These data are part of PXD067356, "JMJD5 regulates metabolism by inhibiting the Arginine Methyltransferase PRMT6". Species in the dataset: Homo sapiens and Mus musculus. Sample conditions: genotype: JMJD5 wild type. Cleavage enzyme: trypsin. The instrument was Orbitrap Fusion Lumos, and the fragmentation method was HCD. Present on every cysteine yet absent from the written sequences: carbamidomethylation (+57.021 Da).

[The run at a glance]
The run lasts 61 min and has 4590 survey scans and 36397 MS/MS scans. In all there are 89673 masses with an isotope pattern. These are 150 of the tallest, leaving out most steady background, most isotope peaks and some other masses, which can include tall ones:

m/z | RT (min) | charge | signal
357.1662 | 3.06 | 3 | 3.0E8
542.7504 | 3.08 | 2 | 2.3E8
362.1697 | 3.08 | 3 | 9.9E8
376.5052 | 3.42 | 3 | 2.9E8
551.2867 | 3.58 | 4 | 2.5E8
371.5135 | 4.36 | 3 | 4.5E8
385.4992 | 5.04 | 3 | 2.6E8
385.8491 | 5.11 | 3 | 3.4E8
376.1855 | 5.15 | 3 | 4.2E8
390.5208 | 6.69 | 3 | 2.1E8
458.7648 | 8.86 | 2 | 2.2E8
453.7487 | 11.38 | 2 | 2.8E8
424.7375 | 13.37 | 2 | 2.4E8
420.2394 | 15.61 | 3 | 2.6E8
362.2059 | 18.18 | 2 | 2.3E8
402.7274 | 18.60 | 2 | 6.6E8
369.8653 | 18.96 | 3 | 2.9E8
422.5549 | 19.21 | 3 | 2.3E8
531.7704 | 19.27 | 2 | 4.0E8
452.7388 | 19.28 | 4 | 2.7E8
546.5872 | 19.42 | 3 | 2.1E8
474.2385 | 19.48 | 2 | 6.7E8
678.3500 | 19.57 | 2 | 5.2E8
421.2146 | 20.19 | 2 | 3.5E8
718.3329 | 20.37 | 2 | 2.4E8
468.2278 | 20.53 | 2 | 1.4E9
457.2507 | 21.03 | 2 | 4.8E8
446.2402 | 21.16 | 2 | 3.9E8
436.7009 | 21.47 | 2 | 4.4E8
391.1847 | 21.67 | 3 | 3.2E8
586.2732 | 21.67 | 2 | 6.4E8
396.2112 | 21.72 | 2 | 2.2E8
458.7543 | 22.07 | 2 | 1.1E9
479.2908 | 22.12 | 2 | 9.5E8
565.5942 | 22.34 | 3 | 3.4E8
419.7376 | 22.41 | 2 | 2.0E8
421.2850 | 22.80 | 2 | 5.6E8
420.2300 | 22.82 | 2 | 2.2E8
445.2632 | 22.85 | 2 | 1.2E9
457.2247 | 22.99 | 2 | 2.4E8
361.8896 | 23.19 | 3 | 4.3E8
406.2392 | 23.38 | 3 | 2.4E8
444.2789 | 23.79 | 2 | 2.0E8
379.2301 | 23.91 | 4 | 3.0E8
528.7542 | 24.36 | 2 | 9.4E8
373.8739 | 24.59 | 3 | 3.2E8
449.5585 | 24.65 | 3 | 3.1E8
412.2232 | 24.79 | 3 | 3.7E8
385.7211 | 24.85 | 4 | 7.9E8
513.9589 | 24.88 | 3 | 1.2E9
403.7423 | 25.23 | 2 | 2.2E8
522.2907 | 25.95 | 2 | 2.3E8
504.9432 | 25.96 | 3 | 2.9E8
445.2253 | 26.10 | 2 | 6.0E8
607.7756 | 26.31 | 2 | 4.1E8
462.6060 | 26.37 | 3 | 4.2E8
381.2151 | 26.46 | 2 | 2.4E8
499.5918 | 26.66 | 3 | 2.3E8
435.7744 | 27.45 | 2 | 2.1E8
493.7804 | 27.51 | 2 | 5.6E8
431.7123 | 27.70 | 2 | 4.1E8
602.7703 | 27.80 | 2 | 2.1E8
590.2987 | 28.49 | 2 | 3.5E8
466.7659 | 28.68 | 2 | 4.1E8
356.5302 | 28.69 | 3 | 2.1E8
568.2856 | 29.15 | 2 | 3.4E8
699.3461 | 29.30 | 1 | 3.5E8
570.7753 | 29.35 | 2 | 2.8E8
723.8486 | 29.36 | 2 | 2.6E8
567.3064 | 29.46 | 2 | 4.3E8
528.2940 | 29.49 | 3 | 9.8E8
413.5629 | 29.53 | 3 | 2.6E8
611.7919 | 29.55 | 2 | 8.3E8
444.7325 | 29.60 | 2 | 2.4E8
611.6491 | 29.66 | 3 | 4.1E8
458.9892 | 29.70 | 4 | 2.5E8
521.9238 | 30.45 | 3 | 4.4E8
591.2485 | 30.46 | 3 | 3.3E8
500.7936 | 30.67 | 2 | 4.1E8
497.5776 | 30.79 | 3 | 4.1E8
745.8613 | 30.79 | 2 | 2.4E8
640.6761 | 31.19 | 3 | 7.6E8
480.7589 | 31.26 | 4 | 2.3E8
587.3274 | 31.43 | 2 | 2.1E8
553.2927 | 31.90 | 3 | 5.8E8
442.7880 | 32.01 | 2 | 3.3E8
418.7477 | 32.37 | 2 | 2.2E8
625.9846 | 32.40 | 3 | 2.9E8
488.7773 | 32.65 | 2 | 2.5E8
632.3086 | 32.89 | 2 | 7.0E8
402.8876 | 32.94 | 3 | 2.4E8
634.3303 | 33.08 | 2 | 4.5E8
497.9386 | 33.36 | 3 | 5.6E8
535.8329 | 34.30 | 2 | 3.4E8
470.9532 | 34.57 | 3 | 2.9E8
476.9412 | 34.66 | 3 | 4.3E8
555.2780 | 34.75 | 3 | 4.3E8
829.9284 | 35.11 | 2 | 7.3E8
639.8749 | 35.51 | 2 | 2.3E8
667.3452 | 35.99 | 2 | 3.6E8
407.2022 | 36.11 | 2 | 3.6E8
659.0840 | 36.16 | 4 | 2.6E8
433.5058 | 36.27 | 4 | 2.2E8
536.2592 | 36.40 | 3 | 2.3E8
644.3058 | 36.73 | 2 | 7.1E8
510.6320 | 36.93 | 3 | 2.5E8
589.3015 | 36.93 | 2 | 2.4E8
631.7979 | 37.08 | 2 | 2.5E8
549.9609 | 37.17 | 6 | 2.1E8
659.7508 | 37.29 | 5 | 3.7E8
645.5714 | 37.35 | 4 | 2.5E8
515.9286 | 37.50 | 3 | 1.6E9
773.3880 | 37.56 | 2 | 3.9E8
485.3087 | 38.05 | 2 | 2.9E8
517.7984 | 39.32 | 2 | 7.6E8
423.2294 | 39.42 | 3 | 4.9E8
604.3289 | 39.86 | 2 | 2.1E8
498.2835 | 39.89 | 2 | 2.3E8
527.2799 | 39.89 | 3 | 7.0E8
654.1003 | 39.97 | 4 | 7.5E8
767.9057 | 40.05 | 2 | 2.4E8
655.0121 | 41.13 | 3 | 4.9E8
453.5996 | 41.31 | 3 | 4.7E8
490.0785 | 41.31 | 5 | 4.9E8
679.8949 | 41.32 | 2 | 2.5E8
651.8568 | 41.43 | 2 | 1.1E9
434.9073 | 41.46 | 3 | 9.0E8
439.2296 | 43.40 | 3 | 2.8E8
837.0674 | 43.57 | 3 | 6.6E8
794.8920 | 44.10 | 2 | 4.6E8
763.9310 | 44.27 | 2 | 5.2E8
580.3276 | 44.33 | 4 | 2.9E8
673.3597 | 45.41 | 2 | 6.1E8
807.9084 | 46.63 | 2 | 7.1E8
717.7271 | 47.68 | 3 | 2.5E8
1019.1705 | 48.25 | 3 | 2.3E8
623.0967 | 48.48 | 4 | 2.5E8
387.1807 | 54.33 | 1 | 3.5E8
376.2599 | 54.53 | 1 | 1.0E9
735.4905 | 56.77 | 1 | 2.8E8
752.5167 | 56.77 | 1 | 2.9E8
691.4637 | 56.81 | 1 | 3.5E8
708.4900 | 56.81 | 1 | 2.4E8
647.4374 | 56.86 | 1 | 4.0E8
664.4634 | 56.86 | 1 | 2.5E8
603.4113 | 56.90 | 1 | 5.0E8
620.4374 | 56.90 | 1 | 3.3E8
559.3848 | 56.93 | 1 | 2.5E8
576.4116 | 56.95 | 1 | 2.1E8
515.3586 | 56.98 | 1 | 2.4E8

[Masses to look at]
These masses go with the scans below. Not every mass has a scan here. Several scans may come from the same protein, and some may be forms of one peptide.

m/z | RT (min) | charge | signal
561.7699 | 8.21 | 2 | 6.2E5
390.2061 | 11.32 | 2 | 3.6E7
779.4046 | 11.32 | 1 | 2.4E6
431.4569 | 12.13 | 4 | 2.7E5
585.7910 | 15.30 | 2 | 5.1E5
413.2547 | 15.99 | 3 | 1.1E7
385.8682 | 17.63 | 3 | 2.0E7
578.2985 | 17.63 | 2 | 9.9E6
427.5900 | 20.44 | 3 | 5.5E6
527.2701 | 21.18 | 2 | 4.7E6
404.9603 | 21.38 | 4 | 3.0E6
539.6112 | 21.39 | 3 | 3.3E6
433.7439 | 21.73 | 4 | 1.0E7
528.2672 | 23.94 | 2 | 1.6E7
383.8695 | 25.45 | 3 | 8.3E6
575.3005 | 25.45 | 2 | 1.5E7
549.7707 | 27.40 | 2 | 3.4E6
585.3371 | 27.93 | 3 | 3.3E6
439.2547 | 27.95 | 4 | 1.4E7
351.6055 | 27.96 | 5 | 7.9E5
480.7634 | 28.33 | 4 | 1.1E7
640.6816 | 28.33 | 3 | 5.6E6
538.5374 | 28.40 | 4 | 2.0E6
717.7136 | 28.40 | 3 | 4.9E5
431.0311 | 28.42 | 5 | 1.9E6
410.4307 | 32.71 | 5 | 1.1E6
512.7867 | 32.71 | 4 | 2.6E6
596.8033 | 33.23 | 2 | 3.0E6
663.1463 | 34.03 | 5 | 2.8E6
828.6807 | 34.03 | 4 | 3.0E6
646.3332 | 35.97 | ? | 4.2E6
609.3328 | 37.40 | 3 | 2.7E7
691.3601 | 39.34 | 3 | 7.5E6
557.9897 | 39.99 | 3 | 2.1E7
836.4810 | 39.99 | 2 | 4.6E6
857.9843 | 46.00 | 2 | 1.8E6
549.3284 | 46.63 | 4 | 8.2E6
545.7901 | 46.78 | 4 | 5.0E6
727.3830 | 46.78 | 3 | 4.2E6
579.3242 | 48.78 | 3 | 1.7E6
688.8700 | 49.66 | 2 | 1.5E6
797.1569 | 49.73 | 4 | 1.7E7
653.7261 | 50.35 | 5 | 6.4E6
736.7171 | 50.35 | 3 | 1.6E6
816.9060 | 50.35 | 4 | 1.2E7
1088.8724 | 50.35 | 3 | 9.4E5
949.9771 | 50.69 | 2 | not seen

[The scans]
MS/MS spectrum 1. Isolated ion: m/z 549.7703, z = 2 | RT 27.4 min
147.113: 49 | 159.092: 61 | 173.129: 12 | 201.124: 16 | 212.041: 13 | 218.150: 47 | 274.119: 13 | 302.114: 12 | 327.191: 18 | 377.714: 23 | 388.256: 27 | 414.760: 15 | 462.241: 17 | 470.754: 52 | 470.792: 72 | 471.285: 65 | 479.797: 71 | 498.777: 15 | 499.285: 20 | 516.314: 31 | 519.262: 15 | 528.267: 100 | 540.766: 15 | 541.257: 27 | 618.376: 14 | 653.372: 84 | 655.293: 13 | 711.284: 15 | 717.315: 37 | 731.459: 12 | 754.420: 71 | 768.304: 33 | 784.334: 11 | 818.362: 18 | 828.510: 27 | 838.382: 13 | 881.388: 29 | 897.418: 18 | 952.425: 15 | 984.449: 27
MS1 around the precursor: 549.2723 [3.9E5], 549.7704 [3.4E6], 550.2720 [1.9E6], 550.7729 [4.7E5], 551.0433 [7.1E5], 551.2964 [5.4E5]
Ions assigned: y1 +K 147.113, y2 +A 218.150, y4 +GI 388.256, y5 +Q 516.314, y6 +H 653.372, y6^2 327.191, y7 +T 754.420, y7^2 377.714, y8^2 +W 470.754, b5 711.284, b6 +G 768.304, b7 +I 881.388, b8 +A 952.425, y2-17 201.124, y5-17 499.285, y8-17^2 462.241, p-18^2 540.766, p-17^2 541.257, Imm-W 159.092
Likeliest peptide: (+43.01)-DWTHQGIAK
Confidence: fair, 75%
Other contenders: something else [speculative, 25%]

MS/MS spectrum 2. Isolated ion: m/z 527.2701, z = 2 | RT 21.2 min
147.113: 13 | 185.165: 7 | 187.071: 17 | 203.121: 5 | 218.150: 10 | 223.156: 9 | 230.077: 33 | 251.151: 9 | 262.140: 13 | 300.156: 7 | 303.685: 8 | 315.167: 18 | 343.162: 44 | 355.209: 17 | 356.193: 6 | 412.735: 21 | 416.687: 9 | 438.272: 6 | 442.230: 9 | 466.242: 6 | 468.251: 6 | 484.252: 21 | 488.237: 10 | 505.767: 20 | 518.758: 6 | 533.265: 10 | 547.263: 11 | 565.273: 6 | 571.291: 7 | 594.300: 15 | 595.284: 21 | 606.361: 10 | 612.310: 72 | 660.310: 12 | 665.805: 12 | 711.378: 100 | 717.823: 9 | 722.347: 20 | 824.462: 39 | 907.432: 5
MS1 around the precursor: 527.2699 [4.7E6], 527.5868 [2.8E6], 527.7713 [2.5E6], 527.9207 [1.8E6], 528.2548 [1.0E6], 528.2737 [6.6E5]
Ions assigned: y1 +K 147.113, y2 +A 218.150, y3 +H 355.209, y4 +E 484.252, y5 +Q 612.310, y6 +V 711.378, y6^2 356.193, y7 +L 824.462, y7^2 412.735, b2 +(+43.01)-GE 230.077, b3 +L 343.162, b4 +V 442.230, b8 907.432, y4-18 466.242, y5-18 594.300, y5-17 595.284, y8-18^2 468.251, a3 315.167, p-17^2 518.758
Likeliest peptide: (+43.01)-GELVQEHAK
Confidence: good, 90%
Other contenders: nothing close

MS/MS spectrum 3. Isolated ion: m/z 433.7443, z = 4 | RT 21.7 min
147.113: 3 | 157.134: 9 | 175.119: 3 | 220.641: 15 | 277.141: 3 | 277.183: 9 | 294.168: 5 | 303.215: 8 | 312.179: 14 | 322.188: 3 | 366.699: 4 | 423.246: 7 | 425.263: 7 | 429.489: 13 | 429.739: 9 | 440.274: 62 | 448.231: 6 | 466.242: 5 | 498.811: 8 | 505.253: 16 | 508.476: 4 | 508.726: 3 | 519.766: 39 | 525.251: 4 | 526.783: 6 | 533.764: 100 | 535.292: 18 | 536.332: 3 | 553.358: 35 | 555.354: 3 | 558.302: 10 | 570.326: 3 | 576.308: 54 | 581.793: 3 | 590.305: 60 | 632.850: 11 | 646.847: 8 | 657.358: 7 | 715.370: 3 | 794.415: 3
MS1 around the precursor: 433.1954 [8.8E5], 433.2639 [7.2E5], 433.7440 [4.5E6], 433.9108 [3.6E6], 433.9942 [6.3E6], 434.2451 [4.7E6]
Ions assigned: y1 +K 147.113, y2 +R 303.215, y3 +H 440.274, y3^2 220.641, y4 +I 553.358, y4^2 277.183, b6^2 366.699, b7^2 +Y 448.231, b8^2 +N 505.253, b9^2 +G 533.764, b10^2 +L 590.305, b11^2 +I 646.847, y3-17 423.246, y4-17 536.332, y9-17^2 570.326, b9-17^2 525.251, b10-17^2 581.793, p-17^4 429.489, HR internal 294.168, p-17^4+i 429.739
Likeliest peptide: ARNSFRYNGLIHRK
Confidence: firm, 99%
Other contenders: nothing close

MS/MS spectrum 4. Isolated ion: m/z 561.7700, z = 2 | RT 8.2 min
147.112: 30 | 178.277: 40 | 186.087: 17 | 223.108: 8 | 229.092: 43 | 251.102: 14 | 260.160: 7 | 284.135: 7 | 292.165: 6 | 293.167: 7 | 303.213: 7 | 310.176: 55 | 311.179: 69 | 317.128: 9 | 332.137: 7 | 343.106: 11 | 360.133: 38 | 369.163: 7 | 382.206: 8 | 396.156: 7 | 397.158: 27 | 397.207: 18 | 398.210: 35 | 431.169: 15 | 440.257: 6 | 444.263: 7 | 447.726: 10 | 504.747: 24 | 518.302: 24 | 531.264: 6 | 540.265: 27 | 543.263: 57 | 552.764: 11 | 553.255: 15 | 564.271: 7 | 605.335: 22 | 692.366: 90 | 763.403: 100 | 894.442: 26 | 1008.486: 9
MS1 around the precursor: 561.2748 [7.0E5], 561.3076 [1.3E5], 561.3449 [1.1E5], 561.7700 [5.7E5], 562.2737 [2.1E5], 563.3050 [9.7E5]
Ions assigned: y1 +K 147.112, y2 +R 303.213, y4 +SQ 518.302, y5 +S 605.335, y6 +S 692.366, y7 +A 763.403, y7^2 382.206, y8 +M 894.442, y8^2 447.726, y9 +N 1008.486, y9^2 504.747, b2 +(+43.01)-AN 229.092, b3 +M 360.133, b4 +A 431.169, b3-17 343.106, a3 332.137, p-18^2 552.764, p-17^2 553.255, NMA internal 317.128
Likeliest peptide: (+43.01)-ANMASSSQRK
Confidence: good, 90%
Other contenders: nothing close

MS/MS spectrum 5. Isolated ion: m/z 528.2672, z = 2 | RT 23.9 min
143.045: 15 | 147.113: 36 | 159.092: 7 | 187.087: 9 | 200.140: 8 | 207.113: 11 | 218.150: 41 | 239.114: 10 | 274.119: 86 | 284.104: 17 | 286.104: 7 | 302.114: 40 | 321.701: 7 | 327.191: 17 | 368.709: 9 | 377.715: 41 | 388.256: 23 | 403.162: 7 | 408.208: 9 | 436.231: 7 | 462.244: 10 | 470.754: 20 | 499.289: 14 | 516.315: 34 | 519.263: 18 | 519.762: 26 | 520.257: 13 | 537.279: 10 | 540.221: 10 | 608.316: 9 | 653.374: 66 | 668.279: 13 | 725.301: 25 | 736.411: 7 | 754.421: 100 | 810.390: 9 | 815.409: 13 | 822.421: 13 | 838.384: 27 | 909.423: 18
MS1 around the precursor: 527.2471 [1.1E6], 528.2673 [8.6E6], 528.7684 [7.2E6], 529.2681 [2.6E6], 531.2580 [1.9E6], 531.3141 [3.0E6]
Ions assigned: y1 +K 147.113, y2 +A 218.150, y4 +GI 388.256, y5 +Q 516.315, y6 +H 653.374, y6^2 327.191, y7 +T 754.421, y7^2 377.715, y8^2 +W 470.754, b2 +DW 302.114, b3 +T 403.162, b4 +H 540.221, b5 +Q 668.279, b6 +G 725.301, b7 +I 838.384, b8 +A 909.423, y2-18 200.140, y5-17 499.289, y7-18 736.411, y7-18^2 368.709, y8-17^2 462.244, b2-18 284.104, a2 274.119, a7 810.390, p-18^2 519.263, TH internal 239.114, HQGI internal 436.231, Imm-W 159.092
Likeliest peptide: DWTHQGIAK
Confidence: firm, 99%
Other contenders: nothing close

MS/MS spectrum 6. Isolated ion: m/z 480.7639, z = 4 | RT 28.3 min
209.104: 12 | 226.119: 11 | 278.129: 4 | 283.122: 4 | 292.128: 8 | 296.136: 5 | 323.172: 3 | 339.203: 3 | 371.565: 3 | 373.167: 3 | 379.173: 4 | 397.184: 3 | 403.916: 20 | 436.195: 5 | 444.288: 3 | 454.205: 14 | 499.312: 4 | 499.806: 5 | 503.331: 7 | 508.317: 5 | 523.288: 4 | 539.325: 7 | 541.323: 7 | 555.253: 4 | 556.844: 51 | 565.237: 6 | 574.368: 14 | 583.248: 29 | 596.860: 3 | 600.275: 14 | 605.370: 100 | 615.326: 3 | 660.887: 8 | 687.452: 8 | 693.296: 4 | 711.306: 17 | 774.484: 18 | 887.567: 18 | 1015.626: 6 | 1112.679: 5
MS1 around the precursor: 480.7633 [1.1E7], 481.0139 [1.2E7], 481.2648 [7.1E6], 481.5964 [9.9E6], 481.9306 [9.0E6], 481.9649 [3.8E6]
Ions assigned: y4 503.331, y5 +A 574.368, y6 +L 687.452, y7 +S 774.484, y8 +L 887.567, y8^2 444.288, y9 +Q 1015.626, y9^2 508.317, y10 +P 1112.679, y10^2 556.844, y10^3 371.565, y11^2 +P 605.370, y11^3 403.916, b2 +AH 209.104, b3 +S 296.136, b4 +T 397.184, b5 +G 454.205, b6 +E 583.248, b6^2 292.128, b7 +Q 711.306, y9-18^2 499.312, y9-17^2 499.806, y11-17^2 596.860, y12-17^2 660.887, b3-18 278.129, b4-18 379.173, b5-18 436.195, b6-18 565.237, b6-18^2 283.122, b7-18 693.296, a6 555.253, QP internal 226.119, QPP internal 323.172, PQL internal 339.203, PPQLS internal 523.288
Likeliest peptide: AHSTGEQPPQLSLATRVK
Confidence: firm, 99%
Other contenders: nothing close

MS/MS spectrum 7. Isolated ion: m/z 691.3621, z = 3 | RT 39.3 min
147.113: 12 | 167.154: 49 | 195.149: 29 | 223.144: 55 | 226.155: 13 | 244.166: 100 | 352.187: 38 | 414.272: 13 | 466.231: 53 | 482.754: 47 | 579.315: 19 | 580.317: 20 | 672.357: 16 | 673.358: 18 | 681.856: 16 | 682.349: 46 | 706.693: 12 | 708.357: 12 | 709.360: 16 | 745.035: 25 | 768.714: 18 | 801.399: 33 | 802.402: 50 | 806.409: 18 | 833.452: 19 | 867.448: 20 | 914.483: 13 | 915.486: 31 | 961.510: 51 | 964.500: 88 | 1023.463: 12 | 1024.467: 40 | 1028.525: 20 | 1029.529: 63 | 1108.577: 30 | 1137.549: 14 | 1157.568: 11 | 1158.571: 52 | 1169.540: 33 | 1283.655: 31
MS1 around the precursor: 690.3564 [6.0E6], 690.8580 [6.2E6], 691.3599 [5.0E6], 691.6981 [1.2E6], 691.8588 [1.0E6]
Ions assigned: y1 +K 147.113, y7 867.448, y8 +P 964.500, y8^2 482.754, b7 833.452, b8 +Q 961.510, b9 +F 1108.577
Likeliest peptide: TYERLVAQFPSSGRFWK
Confidence: good, 90%
Other contenders: nothing close

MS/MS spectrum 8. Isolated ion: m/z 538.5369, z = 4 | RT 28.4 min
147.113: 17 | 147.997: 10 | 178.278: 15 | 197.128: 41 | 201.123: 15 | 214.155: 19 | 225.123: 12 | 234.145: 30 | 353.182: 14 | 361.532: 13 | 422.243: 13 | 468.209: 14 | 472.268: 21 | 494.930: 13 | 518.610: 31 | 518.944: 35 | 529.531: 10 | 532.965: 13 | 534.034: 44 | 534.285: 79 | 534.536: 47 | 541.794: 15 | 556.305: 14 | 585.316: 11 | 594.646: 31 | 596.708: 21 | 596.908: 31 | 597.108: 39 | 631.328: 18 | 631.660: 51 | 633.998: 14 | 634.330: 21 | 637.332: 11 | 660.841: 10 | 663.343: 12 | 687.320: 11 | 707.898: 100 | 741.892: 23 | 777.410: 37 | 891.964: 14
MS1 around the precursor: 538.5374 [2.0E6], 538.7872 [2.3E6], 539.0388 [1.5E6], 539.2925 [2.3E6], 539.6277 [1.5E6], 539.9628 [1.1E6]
Ions assigned: y1 +K 147.113, y2 +S 234.145, y9^2 541.794, y9^3 361.532, y13^2 741.892, y13^3 494.930, y14^2 +A 777.410, y14^3 518.610, y15^3 +I 556.305, y16^3 +D 594.646, y17^3 +Q 637.332, b2-17 225.123, b3-17 353.182, b4-17 468.209, a2 214.155, p-18^4 534.034, p-17^4 534.285, y14^3+i 518.944, p-17^4+i 534.536
Likeliest peptide: QLQDIATLADQRRAAHESK
Confidence: good, 90%
Other contenders: nothing close

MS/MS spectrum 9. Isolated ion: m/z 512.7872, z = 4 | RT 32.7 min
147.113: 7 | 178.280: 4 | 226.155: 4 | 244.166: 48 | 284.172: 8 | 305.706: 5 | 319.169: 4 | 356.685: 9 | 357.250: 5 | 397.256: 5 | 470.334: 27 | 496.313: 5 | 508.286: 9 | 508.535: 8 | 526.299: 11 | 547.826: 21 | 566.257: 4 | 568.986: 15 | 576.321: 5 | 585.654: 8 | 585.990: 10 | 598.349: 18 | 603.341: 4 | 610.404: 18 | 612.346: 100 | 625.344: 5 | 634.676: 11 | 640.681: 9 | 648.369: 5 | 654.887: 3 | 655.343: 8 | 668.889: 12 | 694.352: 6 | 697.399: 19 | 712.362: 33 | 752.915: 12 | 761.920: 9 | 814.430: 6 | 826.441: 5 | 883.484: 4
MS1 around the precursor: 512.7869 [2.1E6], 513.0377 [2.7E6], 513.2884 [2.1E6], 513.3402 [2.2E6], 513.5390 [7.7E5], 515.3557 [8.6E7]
Ions assigned: y1 +K 147.113, y2 +H 284.172, y3 +L 397.256, y4 +E 526.299, y5 +E 655.343, y6 +G 712.362, y6^2 356.685, b9^2 547.826, b10^2 +E 612.346, b11^2 +L 668.889, b12^2 +G 697.399, b13^2 +E 761.920, b13^3 508.286, b14^2 +E 826.441, b16^3 +LH 634.676, y5-18^2 319.169, y6-18 694.352, b10-18^2 603.341, b13-18^2 752.915, p-17^4 508.535
Likeliest peptide: VLQQRRALEELGEELHK
Confidence: firm, 99%
Other contenders: nothing close

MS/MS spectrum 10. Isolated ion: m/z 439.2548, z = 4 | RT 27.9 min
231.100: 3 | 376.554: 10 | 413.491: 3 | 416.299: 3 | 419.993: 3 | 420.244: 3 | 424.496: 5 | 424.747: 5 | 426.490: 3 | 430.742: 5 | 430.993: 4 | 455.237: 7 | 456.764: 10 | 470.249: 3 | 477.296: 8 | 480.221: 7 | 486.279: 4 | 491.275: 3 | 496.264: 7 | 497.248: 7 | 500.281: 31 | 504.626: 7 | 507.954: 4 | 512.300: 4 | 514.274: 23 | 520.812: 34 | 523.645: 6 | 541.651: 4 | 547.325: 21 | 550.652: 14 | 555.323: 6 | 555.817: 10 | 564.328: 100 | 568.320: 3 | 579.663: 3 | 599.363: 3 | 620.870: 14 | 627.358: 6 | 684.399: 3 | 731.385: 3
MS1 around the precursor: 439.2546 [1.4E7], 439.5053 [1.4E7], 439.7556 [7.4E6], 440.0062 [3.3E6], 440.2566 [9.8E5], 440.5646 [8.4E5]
Ions assigned: y3 +IRK 416.299, y5 +HM 684.399, y7^2 +IR 477.296, y8^2 +S 520.812, y9^2 +S 564.328, y9^3 376.554, y10^2 +L 620.870, y13^3 +RAT 523.645, y14^3 +A 547.325, b5 514.274, b6 +L 627.358, y8-17^2 512.300, y9-18^2 555.323, y9-17^2 555.817, b5-18 496.264, b5-17 497.248, a5 486.279, a6 599.363
Likeliest peptide: NARATLSSIRHMIRK
Confidence: firm, 99%
Other contenders: nothing close

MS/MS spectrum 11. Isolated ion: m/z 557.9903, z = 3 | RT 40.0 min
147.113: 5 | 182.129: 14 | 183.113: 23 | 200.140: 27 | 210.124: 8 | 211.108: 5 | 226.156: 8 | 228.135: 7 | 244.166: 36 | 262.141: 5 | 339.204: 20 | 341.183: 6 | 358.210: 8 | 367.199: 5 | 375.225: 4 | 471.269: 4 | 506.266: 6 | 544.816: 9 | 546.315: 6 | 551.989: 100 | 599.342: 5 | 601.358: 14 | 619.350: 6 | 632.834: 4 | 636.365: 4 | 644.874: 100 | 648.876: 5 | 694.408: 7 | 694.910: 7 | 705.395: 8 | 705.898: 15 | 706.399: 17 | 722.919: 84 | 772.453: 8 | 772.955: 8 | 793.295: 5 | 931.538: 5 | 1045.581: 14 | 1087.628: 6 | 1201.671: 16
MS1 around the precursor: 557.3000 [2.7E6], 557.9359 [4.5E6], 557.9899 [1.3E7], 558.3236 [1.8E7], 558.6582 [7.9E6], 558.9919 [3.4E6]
Ions assigned: y1 +K 147.113, y2 +P 244.166, y3 +N 358.210, y6 +FTV 705.395, y9^2 +NRI 544.816, y10^2 +L 601.358, y11^2 +S 644.874, y12^2 +V 694.408, y13^2 +G 722.919, y14^2 +V 772.453, b2 +QV 228.135, y2-18 226.156, y3-17 341.183, y11-17^2 636.365, b2-18 210.124, b2-17 211.108, b4-17 367.199, b11-18^2 599.342, b12-18^2 648.876, b13-18^2 705.898, a2 200.140, p-18^3 551.989, SLNR internal 471.269, y12^2+i 694.910, b13-18^2+i 706.399, y14^2+i 772.955
Likeliest peptide: QVGVSLNRIFTVNPK
Confidence: firm, 99%
Other contenders: nothing close

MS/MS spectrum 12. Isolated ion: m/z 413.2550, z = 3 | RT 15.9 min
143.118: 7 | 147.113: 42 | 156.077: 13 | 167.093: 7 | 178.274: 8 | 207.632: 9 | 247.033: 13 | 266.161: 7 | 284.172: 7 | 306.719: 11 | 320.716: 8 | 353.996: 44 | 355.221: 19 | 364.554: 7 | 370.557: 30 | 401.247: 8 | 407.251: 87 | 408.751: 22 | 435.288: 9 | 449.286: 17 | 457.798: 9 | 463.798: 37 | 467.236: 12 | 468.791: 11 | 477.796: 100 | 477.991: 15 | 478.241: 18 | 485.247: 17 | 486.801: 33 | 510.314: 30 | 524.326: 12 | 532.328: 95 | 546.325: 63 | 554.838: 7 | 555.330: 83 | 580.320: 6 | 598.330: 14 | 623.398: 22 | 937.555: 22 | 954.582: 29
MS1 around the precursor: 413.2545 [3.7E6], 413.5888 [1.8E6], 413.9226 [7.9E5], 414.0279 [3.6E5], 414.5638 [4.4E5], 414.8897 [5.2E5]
Ions assigned: y1 +K 147.113, y2 +H 284.172, y5 +GSG 485.247, y6 +L 598.330, b3^2 +RRT 207.632, b5^2 +II 320.716, b8^2 +LGS 449.286, b9 +G 954.582, b9^2 477.796, b10^2 +H 546.325, y2-18 266.161, y5-18 467.236, y6-18 580.320, y10-18^2 532.328, b4-17 510.314, b5-17 623.398, b9-17 937.555, b9-18^2 468.791, p-18^3 407.251
Likeliest peptide: RRTIILGSGHK
Confidence: firm, 99%
Other contenders: nothing close

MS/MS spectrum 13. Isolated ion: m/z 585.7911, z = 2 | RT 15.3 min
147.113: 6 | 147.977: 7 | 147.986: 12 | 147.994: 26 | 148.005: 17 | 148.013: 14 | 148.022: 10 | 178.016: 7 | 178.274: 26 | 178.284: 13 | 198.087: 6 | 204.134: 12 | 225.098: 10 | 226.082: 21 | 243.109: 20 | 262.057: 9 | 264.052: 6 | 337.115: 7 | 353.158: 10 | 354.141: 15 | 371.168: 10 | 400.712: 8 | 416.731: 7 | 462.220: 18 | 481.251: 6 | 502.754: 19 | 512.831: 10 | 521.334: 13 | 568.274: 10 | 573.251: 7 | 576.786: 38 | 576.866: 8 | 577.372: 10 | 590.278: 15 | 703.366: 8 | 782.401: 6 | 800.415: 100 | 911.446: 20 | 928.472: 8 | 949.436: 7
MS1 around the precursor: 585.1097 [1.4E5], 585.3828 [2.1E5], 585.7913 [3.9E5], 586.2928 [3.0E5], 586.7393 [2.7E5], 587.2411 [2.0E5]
Ions assigned: y1 +K 147.113, y2 +G 204.134, y4 +EE 462.220, y5 +Q 590.278, y6 +L 703.366, y7 +P 800.415, y7^2 400.712, y8 +Q 928.472, b2 +QN 243.109, b3 +Q 371.168, y5-17 573.251, y7-18 782.401, y8-17 911.446, b2-18 225.098, b2-17 226.082, b3-18 353.158, b3-17 354.141, b8-18 949.436, p-18^2 576.786
Likeliest peptide: QNQPLQEEGK
Confidence: firm, 99%
Other contenders: nothing close

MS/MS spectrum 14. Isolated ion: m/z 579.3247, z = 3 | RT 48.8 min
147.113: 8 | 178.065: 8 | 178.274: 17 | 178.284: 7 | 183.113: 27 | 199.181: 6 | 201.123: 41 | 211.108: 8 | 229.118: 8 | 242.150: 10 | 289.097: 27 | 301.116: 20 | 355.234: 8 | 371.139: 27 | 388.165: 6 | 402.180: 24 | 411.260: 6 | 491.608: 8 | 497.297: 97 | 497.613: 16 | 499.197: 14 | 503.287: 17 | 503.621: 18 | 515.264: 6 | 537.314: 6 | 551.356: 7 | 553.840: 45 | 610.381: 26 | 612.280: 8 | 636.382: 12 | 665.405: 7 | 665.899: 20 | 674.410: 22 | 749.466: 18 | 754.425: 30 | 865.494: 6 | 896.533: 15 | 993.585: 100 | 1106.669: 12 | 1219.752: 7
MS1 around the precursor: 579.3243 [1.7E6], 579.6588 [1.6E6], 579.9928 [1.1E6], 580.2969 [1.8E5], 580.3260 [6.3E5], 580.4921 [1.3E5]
Ions assigned: y1 +K 147.113, y4 +RYA 537.314, y5 +V 636.382, y6 +L 749.466, y7 +F 896.533, y8 +P 993.585, y8^2 497.297, y9 +L 1106.669, y9^2 553.840, y10 +L 1219.752, y10^2 610.381, y11^2 +Q 674.410, y12^2 +C 754.425, y12^3 503.287, b2 +EV 229.118, y11-17^2 665.899, b2-18 211.108, b3-18 371.139, b4-18 499.197, b5-18 612.280, a2 201.123, QL internal 242.150, CQ internal 289.097, QLL internal 355.234, VCQ internal 388.165, CQL internal 402.180, CQLL internal 515.264, y12^3+i 503.621
Likeliest peptide: EVCQLLPFLVRYAK
Confidence: firm, 99%
Other contenders: nothing close

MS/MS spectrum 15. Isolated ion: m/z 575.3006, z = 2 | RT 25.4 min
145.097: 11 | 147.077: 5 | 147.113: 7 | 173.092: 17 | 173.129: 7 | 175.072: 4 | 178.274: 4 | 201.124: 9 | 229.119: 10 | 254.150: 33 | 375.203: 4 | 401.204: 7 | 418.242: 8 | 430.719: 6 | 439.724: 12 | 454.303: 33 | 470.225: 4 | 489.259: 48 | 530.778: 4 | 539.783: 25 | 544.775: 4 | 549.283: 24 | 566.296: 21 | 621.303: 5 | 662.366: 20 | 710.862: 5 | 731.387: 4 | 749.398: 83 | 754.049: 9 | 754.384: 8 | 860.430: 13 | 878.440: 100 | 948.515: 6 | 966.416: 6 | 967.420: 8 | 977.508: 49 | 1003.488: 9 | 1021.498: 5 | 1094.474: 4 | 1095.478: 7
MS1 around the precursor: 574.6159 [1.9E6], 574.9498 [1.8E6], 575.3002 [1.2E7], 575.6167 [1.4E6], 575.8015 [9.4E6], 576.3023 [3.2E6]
Ions assigned: y1 +K 147.113, y3 +RD 418.242, y4 +M 549.283, y5 +I 662.366, y6 +S 749.398, y6^2 375.203, y7 +E 878.440, y7^2 439.724, y8 +V 977.508, y8^2 489.259, y9^2 +T 539.783, b2 +AT 173.092, b4 +VE 401.204, b9 1003.488, y6-18 731.387, y7-18 860.430, y7-18^2 430.719, y9-18^2 530.778, b3-18 254.150, b5-18 470.225, a2 145.097, p-18^2 566.296, TV-28 internal 173.129, TV internal 201.124, VE internal 229.119
Likeliest peptide: ATVESIMRDK
Confidence: firm, 99%
Other contenders: nothing close

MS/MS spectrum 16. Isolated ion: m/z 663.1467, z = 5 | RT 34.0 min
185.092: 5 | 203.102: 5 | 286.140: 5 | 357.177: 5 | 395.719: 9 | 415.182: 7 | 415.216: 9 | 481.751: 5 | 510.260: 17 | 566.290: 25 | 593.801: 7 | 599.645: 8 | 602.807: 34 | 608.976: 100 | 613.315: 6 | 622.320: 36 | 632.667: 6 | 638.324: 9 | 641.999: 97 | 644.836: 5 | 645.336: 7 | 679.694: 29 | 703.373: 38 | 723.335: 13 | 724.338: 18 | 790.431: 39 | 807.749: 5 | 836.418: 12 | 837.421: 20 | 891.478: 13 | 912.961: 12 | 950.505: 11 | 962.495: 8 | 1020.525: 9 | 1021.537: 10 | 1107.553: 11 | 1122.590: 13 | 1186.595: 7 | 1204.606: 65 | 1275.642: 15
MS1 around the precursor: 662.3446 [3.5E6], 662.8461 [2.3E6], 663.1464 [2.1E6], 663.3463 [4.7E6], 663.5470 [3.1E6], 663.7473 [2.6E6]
Ions assigned: y8 790.431, y8^2 395.719, y9 +T 891.478, y10 +E 1020.525, y11 +S 1107.553, y12 +P 1204.606, y12^2 602.807, y13 +A 1275.642, y13^2 638.324, b11^2 622.320, b11^3 415.216, b14^3 +PST 510.260, b16^3 +PA 566.290, b17^2 +Q 912.961, b17^3 608.976, b18^2 +V 962.495, b18^3 641.999, b19^3 +I 679.694, b20^3 +A 703.373, b23^3 +PSE 807.749, y12-18 1186.595, y12-18^2 593.801, b11-18^2 613.315, PS internal 185.092, GLD internal 286.140, STPA internal 357.177, PSET internal 415.182
Likeliest peptide: RGSVDRMRGLDPSTPAQVIAPSETPSSSSVVK
Confidence: good, 90%
Other contenders: nothing close

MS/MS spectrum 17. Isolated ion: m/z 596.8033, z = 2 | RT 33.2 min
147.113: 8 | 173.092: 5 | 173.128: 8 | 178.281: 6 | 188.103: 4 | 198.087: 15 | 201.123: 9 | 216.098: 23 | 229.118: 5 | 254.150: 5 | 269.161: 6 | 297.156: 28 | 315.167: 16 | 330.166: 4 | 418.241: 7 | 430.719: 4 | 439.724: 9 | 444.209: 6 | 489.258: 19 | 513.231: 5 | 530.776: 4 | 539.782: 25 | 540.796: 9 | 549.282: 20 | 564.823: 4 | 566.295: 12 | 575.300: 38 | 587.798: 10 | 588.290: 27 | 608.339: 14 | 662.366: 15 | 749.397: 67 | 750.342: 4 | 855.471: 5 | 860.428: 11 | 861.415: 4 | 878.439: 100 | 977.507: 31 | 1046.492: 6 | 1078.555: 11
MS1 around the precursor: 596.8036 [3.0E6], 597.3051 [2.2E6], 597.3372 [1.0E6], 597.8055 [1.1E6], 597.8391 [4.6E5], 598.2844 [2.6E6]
Compared with scan 15, the neutral mass is about 43.01 Da heavier. Recurring here: scan 15's y4, y5, y6, y7, y7^2, y8, y8^2 and y9^2. Moved by the same mass: scan 15's b2 to 216.098, b4 to 444.209, b9 to 1046.492.
Ions assigned: y1 +K 147.113, y3 +RD 418.241, y4 +M 549.282, y5 +I 662.366, y6 +S 749.397, y7 +E 878.439, y7^2 439.724, y8 +V 977.507, y8^2 489.258, y9 +T 1078.555, y9^2 539.782, b2 +(+43.01)-AT 216.098, b3 +V 315.167, b4 +E 444.209, b9 1046.492, y7-18 860.428, y7-17 861.415, y7-18^2 430.719, y9-18^2 530.776, b2-18 198.087, b3-18 297.156, b5-18 513.231, a2 188.103, p-18^2 587.798, p-17^2 588.290, TV-28 internal 173.128, TV internal 201.123, VE internal 229.118, TVE internal 330.166
Likeliest peptide: (+43.01)-ATVESIMRDK
Confidence: good, 85%
Other contenders: something else [speculative, 15%]

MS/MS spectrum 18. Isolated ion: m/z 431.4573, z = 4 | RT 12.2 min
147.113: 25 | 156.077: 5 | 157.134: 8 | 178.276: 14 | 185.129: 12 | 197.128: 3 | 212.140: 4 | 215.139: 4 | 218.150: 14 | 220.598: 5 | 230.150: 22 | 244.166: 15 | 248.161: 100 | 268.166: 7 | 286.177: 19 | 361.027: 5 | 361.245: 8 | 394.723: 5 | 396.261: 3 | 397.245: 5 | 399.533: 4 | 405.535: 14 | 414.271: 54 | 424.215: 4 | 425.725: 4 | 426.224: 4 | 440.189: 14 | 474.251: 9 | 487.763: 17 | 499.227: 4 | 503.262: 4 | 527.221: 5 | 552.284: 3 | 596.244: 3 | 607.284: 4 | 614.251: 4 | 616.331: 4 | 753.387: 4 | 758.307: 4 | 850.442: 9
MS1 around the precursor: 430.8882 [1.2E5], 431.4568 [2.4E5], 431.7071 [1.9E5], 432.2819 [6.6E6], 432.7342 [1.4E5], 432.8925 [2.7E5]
Ions assigned: y1 +K 147.113, y2 +P 244.166, y6 616.331, y7 +H 753.387, y8 +P 850.442, y8^2 425.725, y9^2 +P 474.251, b4-18 440.189, b4-18^2 220.598, b5-18 527.221, b6-18 614.251, b8-18 758.307, PHETAA internal 607.284, y8^2+i 426.224
Likeliest peptide: EDGRSSSGPPHETAAPK
Confidence: good, 90%
Other contenders: nothing close

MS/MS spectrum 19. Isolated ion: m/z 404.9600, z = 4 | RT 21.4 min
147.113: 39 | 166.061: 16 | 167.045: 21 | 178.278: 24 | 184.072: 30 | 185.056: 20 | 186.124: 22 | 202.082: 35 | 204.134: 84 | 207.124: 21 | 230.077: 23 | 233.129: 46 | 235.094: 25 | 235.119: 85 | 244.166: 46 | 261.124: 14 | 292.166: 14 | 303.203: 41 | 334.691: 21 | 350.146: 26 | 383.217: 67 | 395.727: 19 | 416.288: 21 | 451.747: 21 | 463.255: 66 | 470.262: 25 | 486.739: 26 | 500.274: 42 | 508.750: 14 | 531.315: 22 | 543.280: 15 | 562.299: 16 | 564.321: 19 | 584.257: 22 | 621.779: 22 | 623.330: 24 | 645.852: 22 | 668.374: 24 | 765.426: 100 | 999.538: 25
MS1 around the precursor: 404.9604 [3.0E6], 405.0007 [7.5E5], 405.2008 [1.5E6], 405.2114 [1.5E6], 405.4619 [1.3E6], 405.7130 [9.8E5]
Ions assigned: y1 +K 147.113, y2 +G 204.134, y3 +V 303.203, y4 +L 416.288, y5 +D 531.315, y6 +H 668.374, y6^2 334.691, y7 +P 765.426, y7^2 383.217, y8^2 +H 451.747, y9 +P 999.538, y9^2 500.274, y10^2 +K 564.321, y11^2 +Y 645.852, y12^3 +P 463.255, b2 +ND 230.077, y2-18 186.124, a2 202.082, PH-28 internal 207.124, PY-28 internal 233.129, PH internal 235.119, PY internal 261.124, YK internal 292.166, PHD internal 350.146, PHDLV internal 562.299, PHPHD internal 584.257, PYKPH internal 623.330
Likeliest peptide: NDPYKPHPHDLVGK
Confidence: firm, 99%
Other contenders: nothing close

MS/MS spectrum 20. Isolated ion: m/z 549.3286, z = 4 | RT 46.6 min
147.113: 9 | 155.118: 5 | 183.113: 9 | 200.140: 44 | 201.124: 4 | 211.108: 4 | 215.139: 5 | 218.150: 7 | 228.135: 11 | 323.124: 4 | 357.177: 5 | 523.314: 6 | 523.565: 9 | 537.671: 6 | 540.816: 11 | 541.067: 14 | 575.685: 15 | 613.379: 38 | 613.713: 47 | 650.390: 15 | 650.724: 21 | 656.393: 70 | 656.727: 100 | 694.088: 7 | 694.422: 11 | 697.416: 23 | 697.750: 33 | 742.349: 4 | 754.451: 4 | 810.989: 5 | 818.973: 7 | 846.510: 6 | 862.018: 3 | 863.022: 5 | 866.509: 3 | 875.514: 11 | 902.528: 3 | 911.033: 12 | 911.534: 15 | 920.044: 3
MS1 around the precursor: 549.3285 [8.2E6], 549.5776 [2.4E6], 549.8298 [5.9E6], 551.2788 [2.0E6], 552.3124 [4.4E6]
Ions assigned: y1 +K 147.113, y2 +A 218.150, y14^3 537.671, y15^2 +N 863.022, y15^3 575.685, y16^3 +L 613.379, y17^3 +E 656.393, y18^3 +L 694.088, b2 +NL 228.135, b3 +E 357.177, y2-17 201.124, b2-17 211.108, a2 200.140, y16^3+i 613.713, y17^3+i 656.727, y18^3+i 694.422
Likeliest peptide: NLELNGLILRERDLTILAK
Confidence: good, 90%
Other contenders: nothing close

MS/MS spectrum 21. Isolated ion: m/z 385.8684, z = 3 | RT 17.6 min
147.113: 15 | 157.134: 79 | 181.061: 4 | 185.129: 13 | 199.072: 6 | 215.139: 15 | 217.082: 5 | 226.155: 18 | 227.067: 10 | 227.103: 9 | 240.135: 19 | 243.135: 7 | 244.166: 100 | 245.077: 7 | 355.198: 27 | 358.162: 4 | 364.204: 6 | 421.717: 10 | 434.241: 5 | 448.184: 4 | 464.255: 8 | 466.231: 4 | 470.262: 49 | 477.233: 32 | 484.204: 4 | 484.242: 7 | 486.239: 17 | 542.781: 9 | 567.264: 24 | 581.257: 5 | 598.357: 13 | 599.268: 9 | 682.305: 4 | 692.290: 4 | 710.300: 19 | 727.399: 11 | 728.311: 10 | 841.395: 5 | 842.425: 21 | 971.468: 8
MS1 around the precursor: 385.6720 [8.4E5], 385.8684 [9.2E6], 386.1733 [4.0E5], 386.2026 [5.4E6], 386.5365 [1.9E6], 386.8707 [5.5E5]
Ions assigned: y1 +K 147.113, y2 +P 244.166, y4 +PE 470.262, y5 +K 598.357, y6 +E 727.399, y6^2 364.204, y7 +D 842.425, y7^2 421.717, y8 +E 971.468, y8^2 486.239, y9^2 +L 542.781, b2 +AL 185.129, y2-18 226.155, y3-18 355.198, y8-18^2 477.233, a2 157.134, LE-28 internal 215.139, ED-28 internal 217.082, ED-18 internal 227.067, PE internal 227.103, LE internal 243.135, ED internal 245.077, LED internal 358.162, EKPE internal 484.242
Likeliest peptide: ALEDEKPEPK
Confidence: firm, 99%
Other contenders: nothing close

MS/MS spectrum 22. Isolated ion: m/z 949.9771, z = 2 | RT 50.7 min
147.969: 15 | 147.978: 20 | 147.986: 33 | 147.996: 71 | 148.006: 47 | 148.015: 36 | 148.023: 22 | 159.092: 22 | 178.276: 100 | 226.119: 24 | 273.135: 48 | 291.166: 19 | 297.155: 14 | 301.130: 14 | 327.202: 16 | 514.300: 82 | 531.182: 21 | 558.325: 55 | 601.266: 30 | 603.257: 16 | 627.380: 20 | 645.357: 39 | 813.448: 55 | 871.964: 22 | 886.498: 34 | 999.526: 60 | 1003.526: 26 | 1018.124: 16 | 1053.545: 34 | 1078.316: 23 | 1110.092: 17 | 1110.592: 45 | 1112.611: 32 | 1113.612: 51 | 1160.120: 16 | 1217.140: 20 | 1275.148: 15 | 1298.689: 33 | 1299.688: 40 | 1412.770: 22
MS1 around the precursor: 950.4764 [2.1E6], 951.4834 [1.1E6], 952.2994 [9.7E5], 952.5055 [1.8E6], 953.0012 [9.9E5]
Ions assigned: y5 514.300, y6 +L 627.380, y8 +GE 813.448, y9 +W 999.526, y10 +L 1112.611, y11 +W 1298.689, b5 601.266, PQA internal 297.155, Imm-W 159.092, y11+i 1299.688
Likeliest peptide: NPEM(+15.99)LWLWGELPQAAK
Confidence: good, 90%
Other contenders: nothing close

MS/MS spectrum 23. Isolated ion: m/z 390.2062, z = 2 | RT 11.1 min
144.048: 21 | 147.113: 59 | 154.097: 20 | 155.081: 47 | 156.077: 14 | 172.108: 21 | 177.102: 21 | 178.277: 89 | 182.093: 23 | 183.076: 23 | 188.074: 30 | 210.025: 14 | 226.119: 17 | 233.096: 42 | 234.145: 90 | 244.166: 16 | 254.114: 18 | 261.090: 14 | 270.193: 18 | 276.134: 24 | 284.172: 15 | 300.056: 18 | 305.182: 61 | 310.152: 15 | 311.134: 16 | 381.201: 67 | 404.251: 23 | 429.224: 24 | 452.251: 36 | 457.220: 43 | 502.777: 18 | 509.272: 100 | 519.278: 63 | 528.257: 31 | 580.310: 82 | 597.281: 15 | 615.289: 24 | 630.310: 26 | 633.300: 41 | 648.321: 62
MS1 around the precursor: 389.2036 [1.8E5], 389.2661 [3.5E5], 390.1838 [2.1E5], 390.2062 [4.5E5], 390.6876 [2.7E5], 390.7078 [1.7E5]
Ions assigned: y1 +K 147.113, y2 +S 234.145, y3 +A 305.182, y4 +F 452.251, y5 +G 509.272, y6 +A 580.310, b7 633.300, b2-18 182.093, b2-17 183.076, b3-17 254.114, b4-18 310.152, b4-17 311.134, b5-18 457.220, b6-18 528.257, b7-18 615.289, a2 172.108, p-18^2 381.201, AGF internal 276.134
Likeliest peptide: QAAGFASK
Confidence: firm, 99%
Other contenders: nothing close

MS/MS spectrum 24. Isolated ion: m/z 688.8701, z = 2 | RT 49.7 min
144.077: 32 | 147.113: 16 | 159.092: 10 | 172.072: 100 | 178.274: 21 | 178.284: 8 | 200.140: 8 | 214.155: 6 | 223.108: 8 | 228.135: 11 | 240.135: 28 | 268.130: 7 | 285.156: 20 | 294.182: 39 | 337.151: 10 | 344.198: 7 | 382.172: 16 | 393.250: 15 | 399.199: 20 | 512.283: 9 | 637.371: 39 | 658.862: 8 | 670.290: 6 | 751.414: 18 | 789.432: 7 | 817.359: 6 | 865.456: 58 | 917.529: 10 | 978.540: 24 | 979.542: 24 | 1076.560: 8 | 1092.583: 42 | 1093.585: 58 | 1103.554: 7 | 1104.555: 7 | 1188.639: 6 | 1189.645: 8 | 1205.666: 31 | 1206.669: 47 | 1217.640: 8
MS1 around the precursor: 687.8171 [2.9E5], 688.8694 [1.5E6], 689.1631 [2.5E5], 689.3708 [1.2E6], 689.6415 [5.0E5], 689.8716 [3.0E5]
Ions assigned: -
Likeliest peptide: not identified

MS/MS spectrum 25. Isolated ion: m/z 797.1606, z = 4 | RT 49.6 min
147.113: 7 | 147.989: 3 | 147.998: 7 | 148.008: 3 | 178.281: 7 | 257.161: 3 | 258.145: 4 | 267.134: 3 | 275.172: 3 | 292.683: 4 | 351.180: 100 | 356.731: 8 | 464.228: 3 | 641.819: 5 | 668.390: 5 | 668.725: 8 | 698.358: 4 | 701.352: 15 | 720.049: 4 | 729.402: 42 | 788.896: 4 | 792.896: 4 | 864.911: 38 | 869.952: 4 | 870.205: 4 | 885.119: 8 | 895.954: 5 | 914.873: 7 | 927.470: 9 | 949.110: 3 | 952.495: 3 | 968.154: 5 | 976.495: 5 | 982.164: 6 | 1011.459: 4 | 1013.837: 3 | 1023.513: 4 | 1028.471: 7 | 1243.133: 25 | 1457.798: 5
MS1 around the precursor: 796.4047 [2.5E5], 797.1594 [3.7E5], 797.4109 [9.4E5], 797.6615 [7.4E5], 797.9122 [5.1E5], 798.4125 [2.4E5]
Ions assigned: y1 +K 147.113, y2 +Q 275.172, y12 1457.798, y12^2 729.402, y15^2 +MSD 895.954, y16^2 +I 952.495, y21^2 1243.133, b4^2 258.145, b6 +AD 701.352, b6^2 351.180, b8^2 +PE 464.228, b11^2 +VQQ 641.819, b12^2 +I 698.358, b15^2 +MSD 864.911, b24^3 927.470, b26^3 +MQ 1013.837, y2-18 257.161, p-17^4 792.896
Likeliest peptide: RRAMADPEVQQIMSDPAMRLILEQMQK
Confidence: good, 90%
Other contenders: nothing close

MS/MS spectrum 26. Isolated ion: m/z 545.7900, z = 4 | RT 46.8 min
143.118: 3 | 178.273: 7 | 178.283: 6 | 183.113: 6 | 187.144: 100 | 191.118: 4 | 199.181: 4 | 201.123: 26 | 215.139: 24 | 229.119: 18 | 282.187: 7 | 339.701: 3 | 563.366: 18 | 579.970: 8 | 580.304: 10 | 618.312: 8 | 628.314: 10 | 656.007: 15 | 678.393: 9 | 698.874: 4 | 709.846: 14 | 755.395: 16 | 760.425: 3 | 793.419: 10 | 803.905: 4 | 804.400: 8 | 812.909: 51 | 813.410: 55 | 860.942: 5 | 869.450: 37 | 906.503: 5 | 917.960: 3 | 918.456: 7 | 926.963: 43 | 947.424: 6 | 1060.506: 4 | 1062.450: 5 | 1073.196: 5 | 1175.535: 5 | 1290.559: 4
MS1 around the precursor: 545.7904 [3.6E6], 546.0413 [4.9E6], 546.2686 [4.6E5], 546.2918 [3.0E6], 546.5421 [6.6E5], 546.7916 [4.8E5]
Ions assigned: y4 563.366, y4^2 282.187, y5 +D 678.393, y5^2 339.701, y6 +D 793.419, y7 +L 906.503, y12^2 755.395, y13^2 +D 812.909, y14^2 +I 869.450, y14^3 579.970, y15^2 +D 926.963, y15^3 618.312, y16^3 +L 656.007, b2 +TL 215.139, y13-18^2 803.905, y13-17^2 804.400, y14-17^2 860.942, y15-18^2 917.960, y15-17^2 918.456, a2 187.144, LD-28 internal 201.123, LD internal 229.119, y14^3+i 580.304, y13^2+i 813.410
Likeliest peptide: TLLDIDNTRMTLDDFRIK
Confidence: firm, 99%
Other contenders: nothing close

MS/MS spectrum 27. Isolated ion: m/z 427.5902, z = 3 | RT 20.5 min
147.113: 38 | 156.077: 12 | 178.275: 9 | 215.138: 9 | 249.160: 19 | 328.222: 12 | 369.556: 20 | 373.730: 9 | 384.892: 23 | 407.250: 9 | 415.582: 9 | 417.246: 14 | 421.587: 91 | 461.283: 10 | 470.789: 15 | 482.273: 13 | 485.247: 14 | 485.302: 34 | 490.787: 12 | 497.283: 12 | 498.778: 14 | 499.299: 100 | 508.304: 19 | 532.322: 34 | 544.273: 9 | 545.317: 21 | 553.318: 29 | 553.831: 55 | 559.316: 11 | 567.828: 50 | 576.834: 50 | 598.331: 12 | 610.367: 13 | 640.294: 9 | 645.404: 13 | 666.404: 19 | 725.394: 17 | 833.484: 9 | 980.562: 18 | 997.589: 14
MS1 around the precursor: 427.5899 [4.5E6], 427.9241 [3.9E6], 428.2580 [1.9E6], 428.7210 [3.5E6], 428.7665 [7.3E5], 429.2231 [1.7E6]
Ions assigned: y1 +K 147.113, y5 485.247, y6 +L 598.331, b8^2 470.789, b9 +G 997.589, b9^2 499.299, b10^2 +H 567.828, y10-18^2 532.322, b4-17 553.318, b5-17 666.404, b9-17 980.562, b9-17^2 490.787, b10-17^2 559.316, a2 328.222, p-18^3 421.587, TI internal 215.138
Likeliest peptide: (+43.01)-RRTIILGSGHK
Confidence: speculative, 30%
Other contenders: something else [fair, 70%]

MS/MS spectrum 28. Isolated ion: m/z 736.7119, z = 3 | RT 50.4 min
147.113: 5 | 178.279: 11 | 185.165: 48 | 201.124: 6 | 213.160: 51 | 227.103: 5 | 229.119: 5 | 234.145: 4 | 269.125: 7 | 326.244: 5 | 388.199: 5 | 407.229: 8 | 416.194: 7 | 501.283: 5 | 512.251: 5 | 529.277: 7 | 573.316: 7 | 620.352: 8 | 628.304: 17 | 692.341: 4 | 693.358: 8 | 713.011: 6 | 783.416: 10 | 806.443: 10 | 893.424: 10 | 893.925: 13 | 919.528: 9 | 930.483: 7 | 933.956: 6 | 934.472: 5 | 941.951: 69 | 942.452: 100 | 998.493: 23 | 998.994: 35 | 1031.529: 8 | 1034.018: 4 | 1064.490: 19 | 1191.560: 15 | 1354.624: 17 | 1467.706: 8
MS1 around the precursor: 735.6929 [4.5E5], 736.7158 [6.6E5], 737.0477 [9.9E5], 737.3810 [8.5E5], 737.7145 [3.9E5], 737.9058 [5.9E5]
Ions assigned: y1 +K 147.113, y3 +PY 407.229, y5 +GR 620.352, y6 +Y 783.416, y7 +F 930.483, y8 +T 1031.529, y9 +C 1191.560, y10 +Y 1354.624, y11 +L 1467.706, y14^2 +GNF 893.424, y15^2 +P 941.951, y15^3 628.304, y16^2 +L 998.493, b2 +IV 213.160, b3 +L 326.244, a2 185.165, PGN internal 269.125, PGNF internal 416.194, PGNFL internal 529.277, PGNFLY internal 692.341, y14^2+i 893.925, y15^2+i 942.452, y16^2+i 998.994
Likeliest peptide: IVLPGNFLYCTFYGRPYK
Confidence: good, 90%
Other contenders: nothing close

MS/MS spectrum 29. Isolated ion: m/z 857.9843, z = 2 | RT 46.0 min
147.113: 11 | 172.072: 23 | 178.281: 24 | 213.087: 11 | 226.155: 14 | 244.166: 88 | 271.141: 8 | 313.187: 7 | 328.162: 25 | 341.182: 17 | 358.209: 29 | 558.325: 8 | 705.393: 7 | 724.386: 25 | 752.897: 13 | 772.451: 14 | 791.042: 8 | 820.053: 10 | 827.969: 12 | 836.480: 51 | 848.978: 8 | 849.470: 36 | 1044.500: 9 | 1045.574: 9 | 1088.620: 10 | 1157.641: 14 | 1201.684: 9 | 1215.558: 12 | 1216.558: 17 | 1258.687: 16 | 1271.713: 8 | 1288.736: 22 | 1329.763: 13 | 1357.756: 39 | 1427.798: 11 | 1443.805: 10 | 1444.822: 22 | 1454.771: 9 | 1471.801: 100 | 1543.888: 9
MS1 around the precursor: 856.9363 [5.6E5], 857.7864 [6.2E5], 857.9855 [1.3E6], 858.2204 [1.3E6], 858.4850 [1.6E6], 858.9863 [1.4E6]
Against scan 11, the neutral mass is about 43.00 Da heavier. Recurring here: that scan's y1, y2, y3, y6 and y14^2. Shifted by that mass: that scan's b2 to 271.141.
Ions assigned: y1 +K 147.113, y2 +P 244.166, y3 +N 358.209, y5 +TV 558.325, y6 +F 705.393, y9 +NRI 1088.620, y11 +SL 1288.736, y13 +GV 1444.822, y14 +V 1543.888, y14^2 772.451, b1 +(+43.01)-Q 172.072, b2 +V 271.141, b3 +G 328.162, b10 1157.641, b11 +T 1258.687, b12 +V 1357.756, b13 +N 1471.801, y2-18 226.155, y3-17 341.182, y11-17 1271.713, y13-17 1427.798, b13-17 1454.771, a12 1329.763, a13 1443.805, p-18^2 848.978, p-17^2 849.470
Likeliest peptide: (+43.01)-QVGVSLNRIFTVNPK
Confidence: good, 90%
Other contenders: nothing close

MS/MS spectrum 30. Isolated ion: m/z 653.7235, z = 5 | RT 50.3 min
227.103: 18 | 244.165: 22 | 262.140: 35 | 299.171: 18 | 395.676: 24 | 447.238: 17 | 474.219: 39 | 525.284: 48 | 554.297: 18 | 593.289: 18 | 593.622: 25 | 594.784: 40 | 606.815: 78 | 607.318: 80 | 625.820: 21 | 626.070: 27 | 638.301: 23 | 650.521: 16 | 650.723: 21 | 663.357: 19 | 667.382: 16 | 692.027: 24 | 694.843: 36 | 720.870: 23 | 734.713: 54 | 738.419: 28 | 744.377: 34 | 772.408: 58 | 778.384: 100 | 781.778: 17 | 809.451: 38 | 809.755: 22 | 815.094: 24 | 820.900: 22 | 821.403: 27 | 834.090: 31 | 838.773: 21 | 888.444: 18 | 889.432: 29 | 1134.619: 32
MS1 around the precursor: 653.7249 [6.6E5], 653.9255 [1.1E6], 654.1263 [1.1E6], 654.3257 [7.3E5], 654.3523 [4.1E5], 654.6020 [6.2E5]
Ions assigned: y2 +PK 244.165, y4 +YF 554.297, y5 +L 667.382, y6 +A 738.419, y7 +A 809.451, y10 +PEV 1134.619, b8^2 447.238, b10^2 +GV 525.284, b11^2 +Y 606.815, b12^2 +L 663.357, b13^2 +D 720.870, b14^2 +D 778.384, b11^2+i 607.318
Likeliest peptide: RSRHLGADGVYLDDLTDMDPEVAALYFPK
Confidence: good, 90%
Other contenders: nothing close

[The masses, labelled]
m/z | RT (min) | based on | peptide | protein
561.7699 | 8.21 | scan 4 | (+43.01)-ANMASSSQRK | CETN2
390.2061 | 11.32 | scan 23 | QAAGFASK | SNX29
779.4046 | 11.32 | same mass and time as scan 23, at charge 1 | QAAGFASK | SNX29
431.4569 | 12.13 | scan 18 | EDGRSSSGPPHETAAPK | NCOR2
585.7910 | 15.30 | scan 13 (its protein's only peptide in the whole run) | QNQPLQEEGK | ARHGAP20 (rests on one peptide)
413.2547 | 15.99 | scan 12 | RRTIILGSGHK | CEP78
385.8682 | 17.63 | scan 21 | ALEDEKPEPK | CEP78
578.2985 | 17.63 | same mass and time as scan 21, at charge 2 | ALEDEKPEPK | CEP78
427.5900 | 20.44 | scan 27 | (+43.01)-RRTIILGSGHK (only a guess) | CEP78, if the peptide is right
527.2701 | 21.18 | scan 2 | (+43.01)-GELVQEHAK | LPIN1
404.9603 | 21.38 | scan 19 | NDPYKPHPHDLVGK | REL
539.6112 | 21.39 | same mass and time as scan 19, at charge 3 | NDPYKPHPHDLVGK | REL
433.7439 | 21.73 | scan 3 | ARNSFRYNGLIHRK | RPL28
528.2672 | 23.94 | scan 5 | DWTHQGIAK | LPIN1 (or a close relative)
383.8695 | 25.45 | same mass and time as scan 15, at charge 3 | ATVESIMRDK | LPIN1
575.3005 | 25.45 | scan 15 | ATVESIMRDK | LPIN1
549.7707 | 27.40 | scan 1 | (+43.01)-DWTHQGIAK (uncertain) | LPIN1 (or a close relative), if the peptide is right
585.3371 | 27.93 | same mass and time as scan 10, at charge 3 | NARATLSSIRHMIRK | RPL28
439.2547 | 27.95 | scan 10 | NARATLSSIRHMIRK | RPL28
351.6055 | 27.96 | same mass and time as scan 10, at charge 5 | NARATLSSIRHMIRK | RPL28
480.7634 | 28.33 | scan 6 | AHSTGEQPPQLSLATRVK | LPIN1
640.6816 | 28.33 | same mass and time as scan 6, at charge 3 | AHSTGEQPPQLSLATRVK | LPIN1
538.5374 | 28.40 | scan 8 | QLQDIATLADQRRAAHESK | IPO7
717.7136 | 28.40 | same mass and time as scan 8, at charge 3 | QLQDIATLADQRRAAHESK | IPO7
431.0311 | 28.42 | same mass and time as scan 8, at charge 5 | QLQDIATLADQRRAAHESK | IPO7
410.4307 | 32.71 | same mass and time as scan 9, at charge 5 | VLQQRRALEELGEELHK | KIF7
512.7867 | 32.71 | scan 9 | VLQQRRALEELGEELHK | KIF7
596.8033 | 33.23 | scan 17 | (+43.01)-ATVESIMRDK | LPIN1
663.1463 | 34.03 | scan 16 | RGSVDRMRGLDPSTPAQVIAPSETPSSSSVVK | LPIN1
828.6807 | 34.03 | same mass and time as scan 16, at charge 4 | RGSVDRMRGLDPSTPAQVIAPSETPSSSSVVK | LPIN1
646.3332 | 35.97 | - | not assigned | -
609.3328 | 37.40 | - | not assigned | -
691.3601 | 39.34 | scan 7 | TYERLVAQFPSSGRFWK | CSTF3
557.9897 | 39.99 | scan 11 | QVGVSLNRIFTVNPK | LPIN1
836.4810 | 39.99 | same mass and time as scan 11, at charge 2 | QVGVSLNRIFTVNPK | LPIN1
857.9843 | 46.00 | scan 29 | (+43.01)-QVGVSLNRIFTVNPK | LPIN1
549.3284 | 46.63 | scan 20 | NLELNGLILRERDLTILAK | CEP78
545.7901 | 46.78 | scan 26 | TLLDIDNTRMTLDDFRIK | KRT9 (or a close relative), a contaminant
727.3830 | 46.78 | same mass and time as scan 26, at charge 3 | TLLDIDNTRMTLDDFRIK | KRT9 (or a close relative), a contaminant
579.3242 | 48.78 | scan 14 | EVCQLLPFLVRYAK | NCDN
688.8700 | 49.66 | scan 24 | not assigned | -
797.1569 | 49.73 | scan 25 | RRAMADPEVQQIMSDPAMRLILEQMQK | STIP1
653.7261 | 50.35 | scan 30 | RSRHLGADGVYLDDLTDMDPEVAALYFPK | LPIN1
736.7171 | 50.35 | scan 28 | IVLPGNFLYCTFYGRPYK | AFG2A
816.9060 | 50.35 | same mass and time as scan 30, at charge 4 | RSRHLGADGVYLDDLTDMDPEVAALYFPK | LPIN1
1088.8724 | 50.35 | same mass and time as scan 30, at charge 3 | RSRHLGADGVYLDDLTDMDPEVAALYFPK | LPIN1
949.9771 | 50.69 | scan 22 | NPEM(+15.99)LWLWGELPQAAK | LPIN1

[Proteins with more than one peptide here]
- Scans 2, 5, 6, 11, 15, 16, 17, 22, 29 and 30: 8 peptides of Phosphatidate phosphatase LPIN1 (LPIN1, Q14693). These scans cover residues 122-153, 268-283, 388-416, 536-545, 578-595, 699-707 and 810-833 of its 890 residues. 1 of the peptides could also come from a close relative. Scan 1 may belong here too.
- Scans 3 and 10: 2 peptides of Large ribosomal subunit protein eL28 (RPL28, P46779). These scans cover residues 34-47 and 85-99 of its 137 residues.
- Scans 12, 20 and 21: 3 peptides of Centrosomal protein of 78 kDa (CEP78, Q5JTW2). These scans cover residues 124-142, 339-349 and 579-588 of its 689 residues. Scan 27 may belong here too.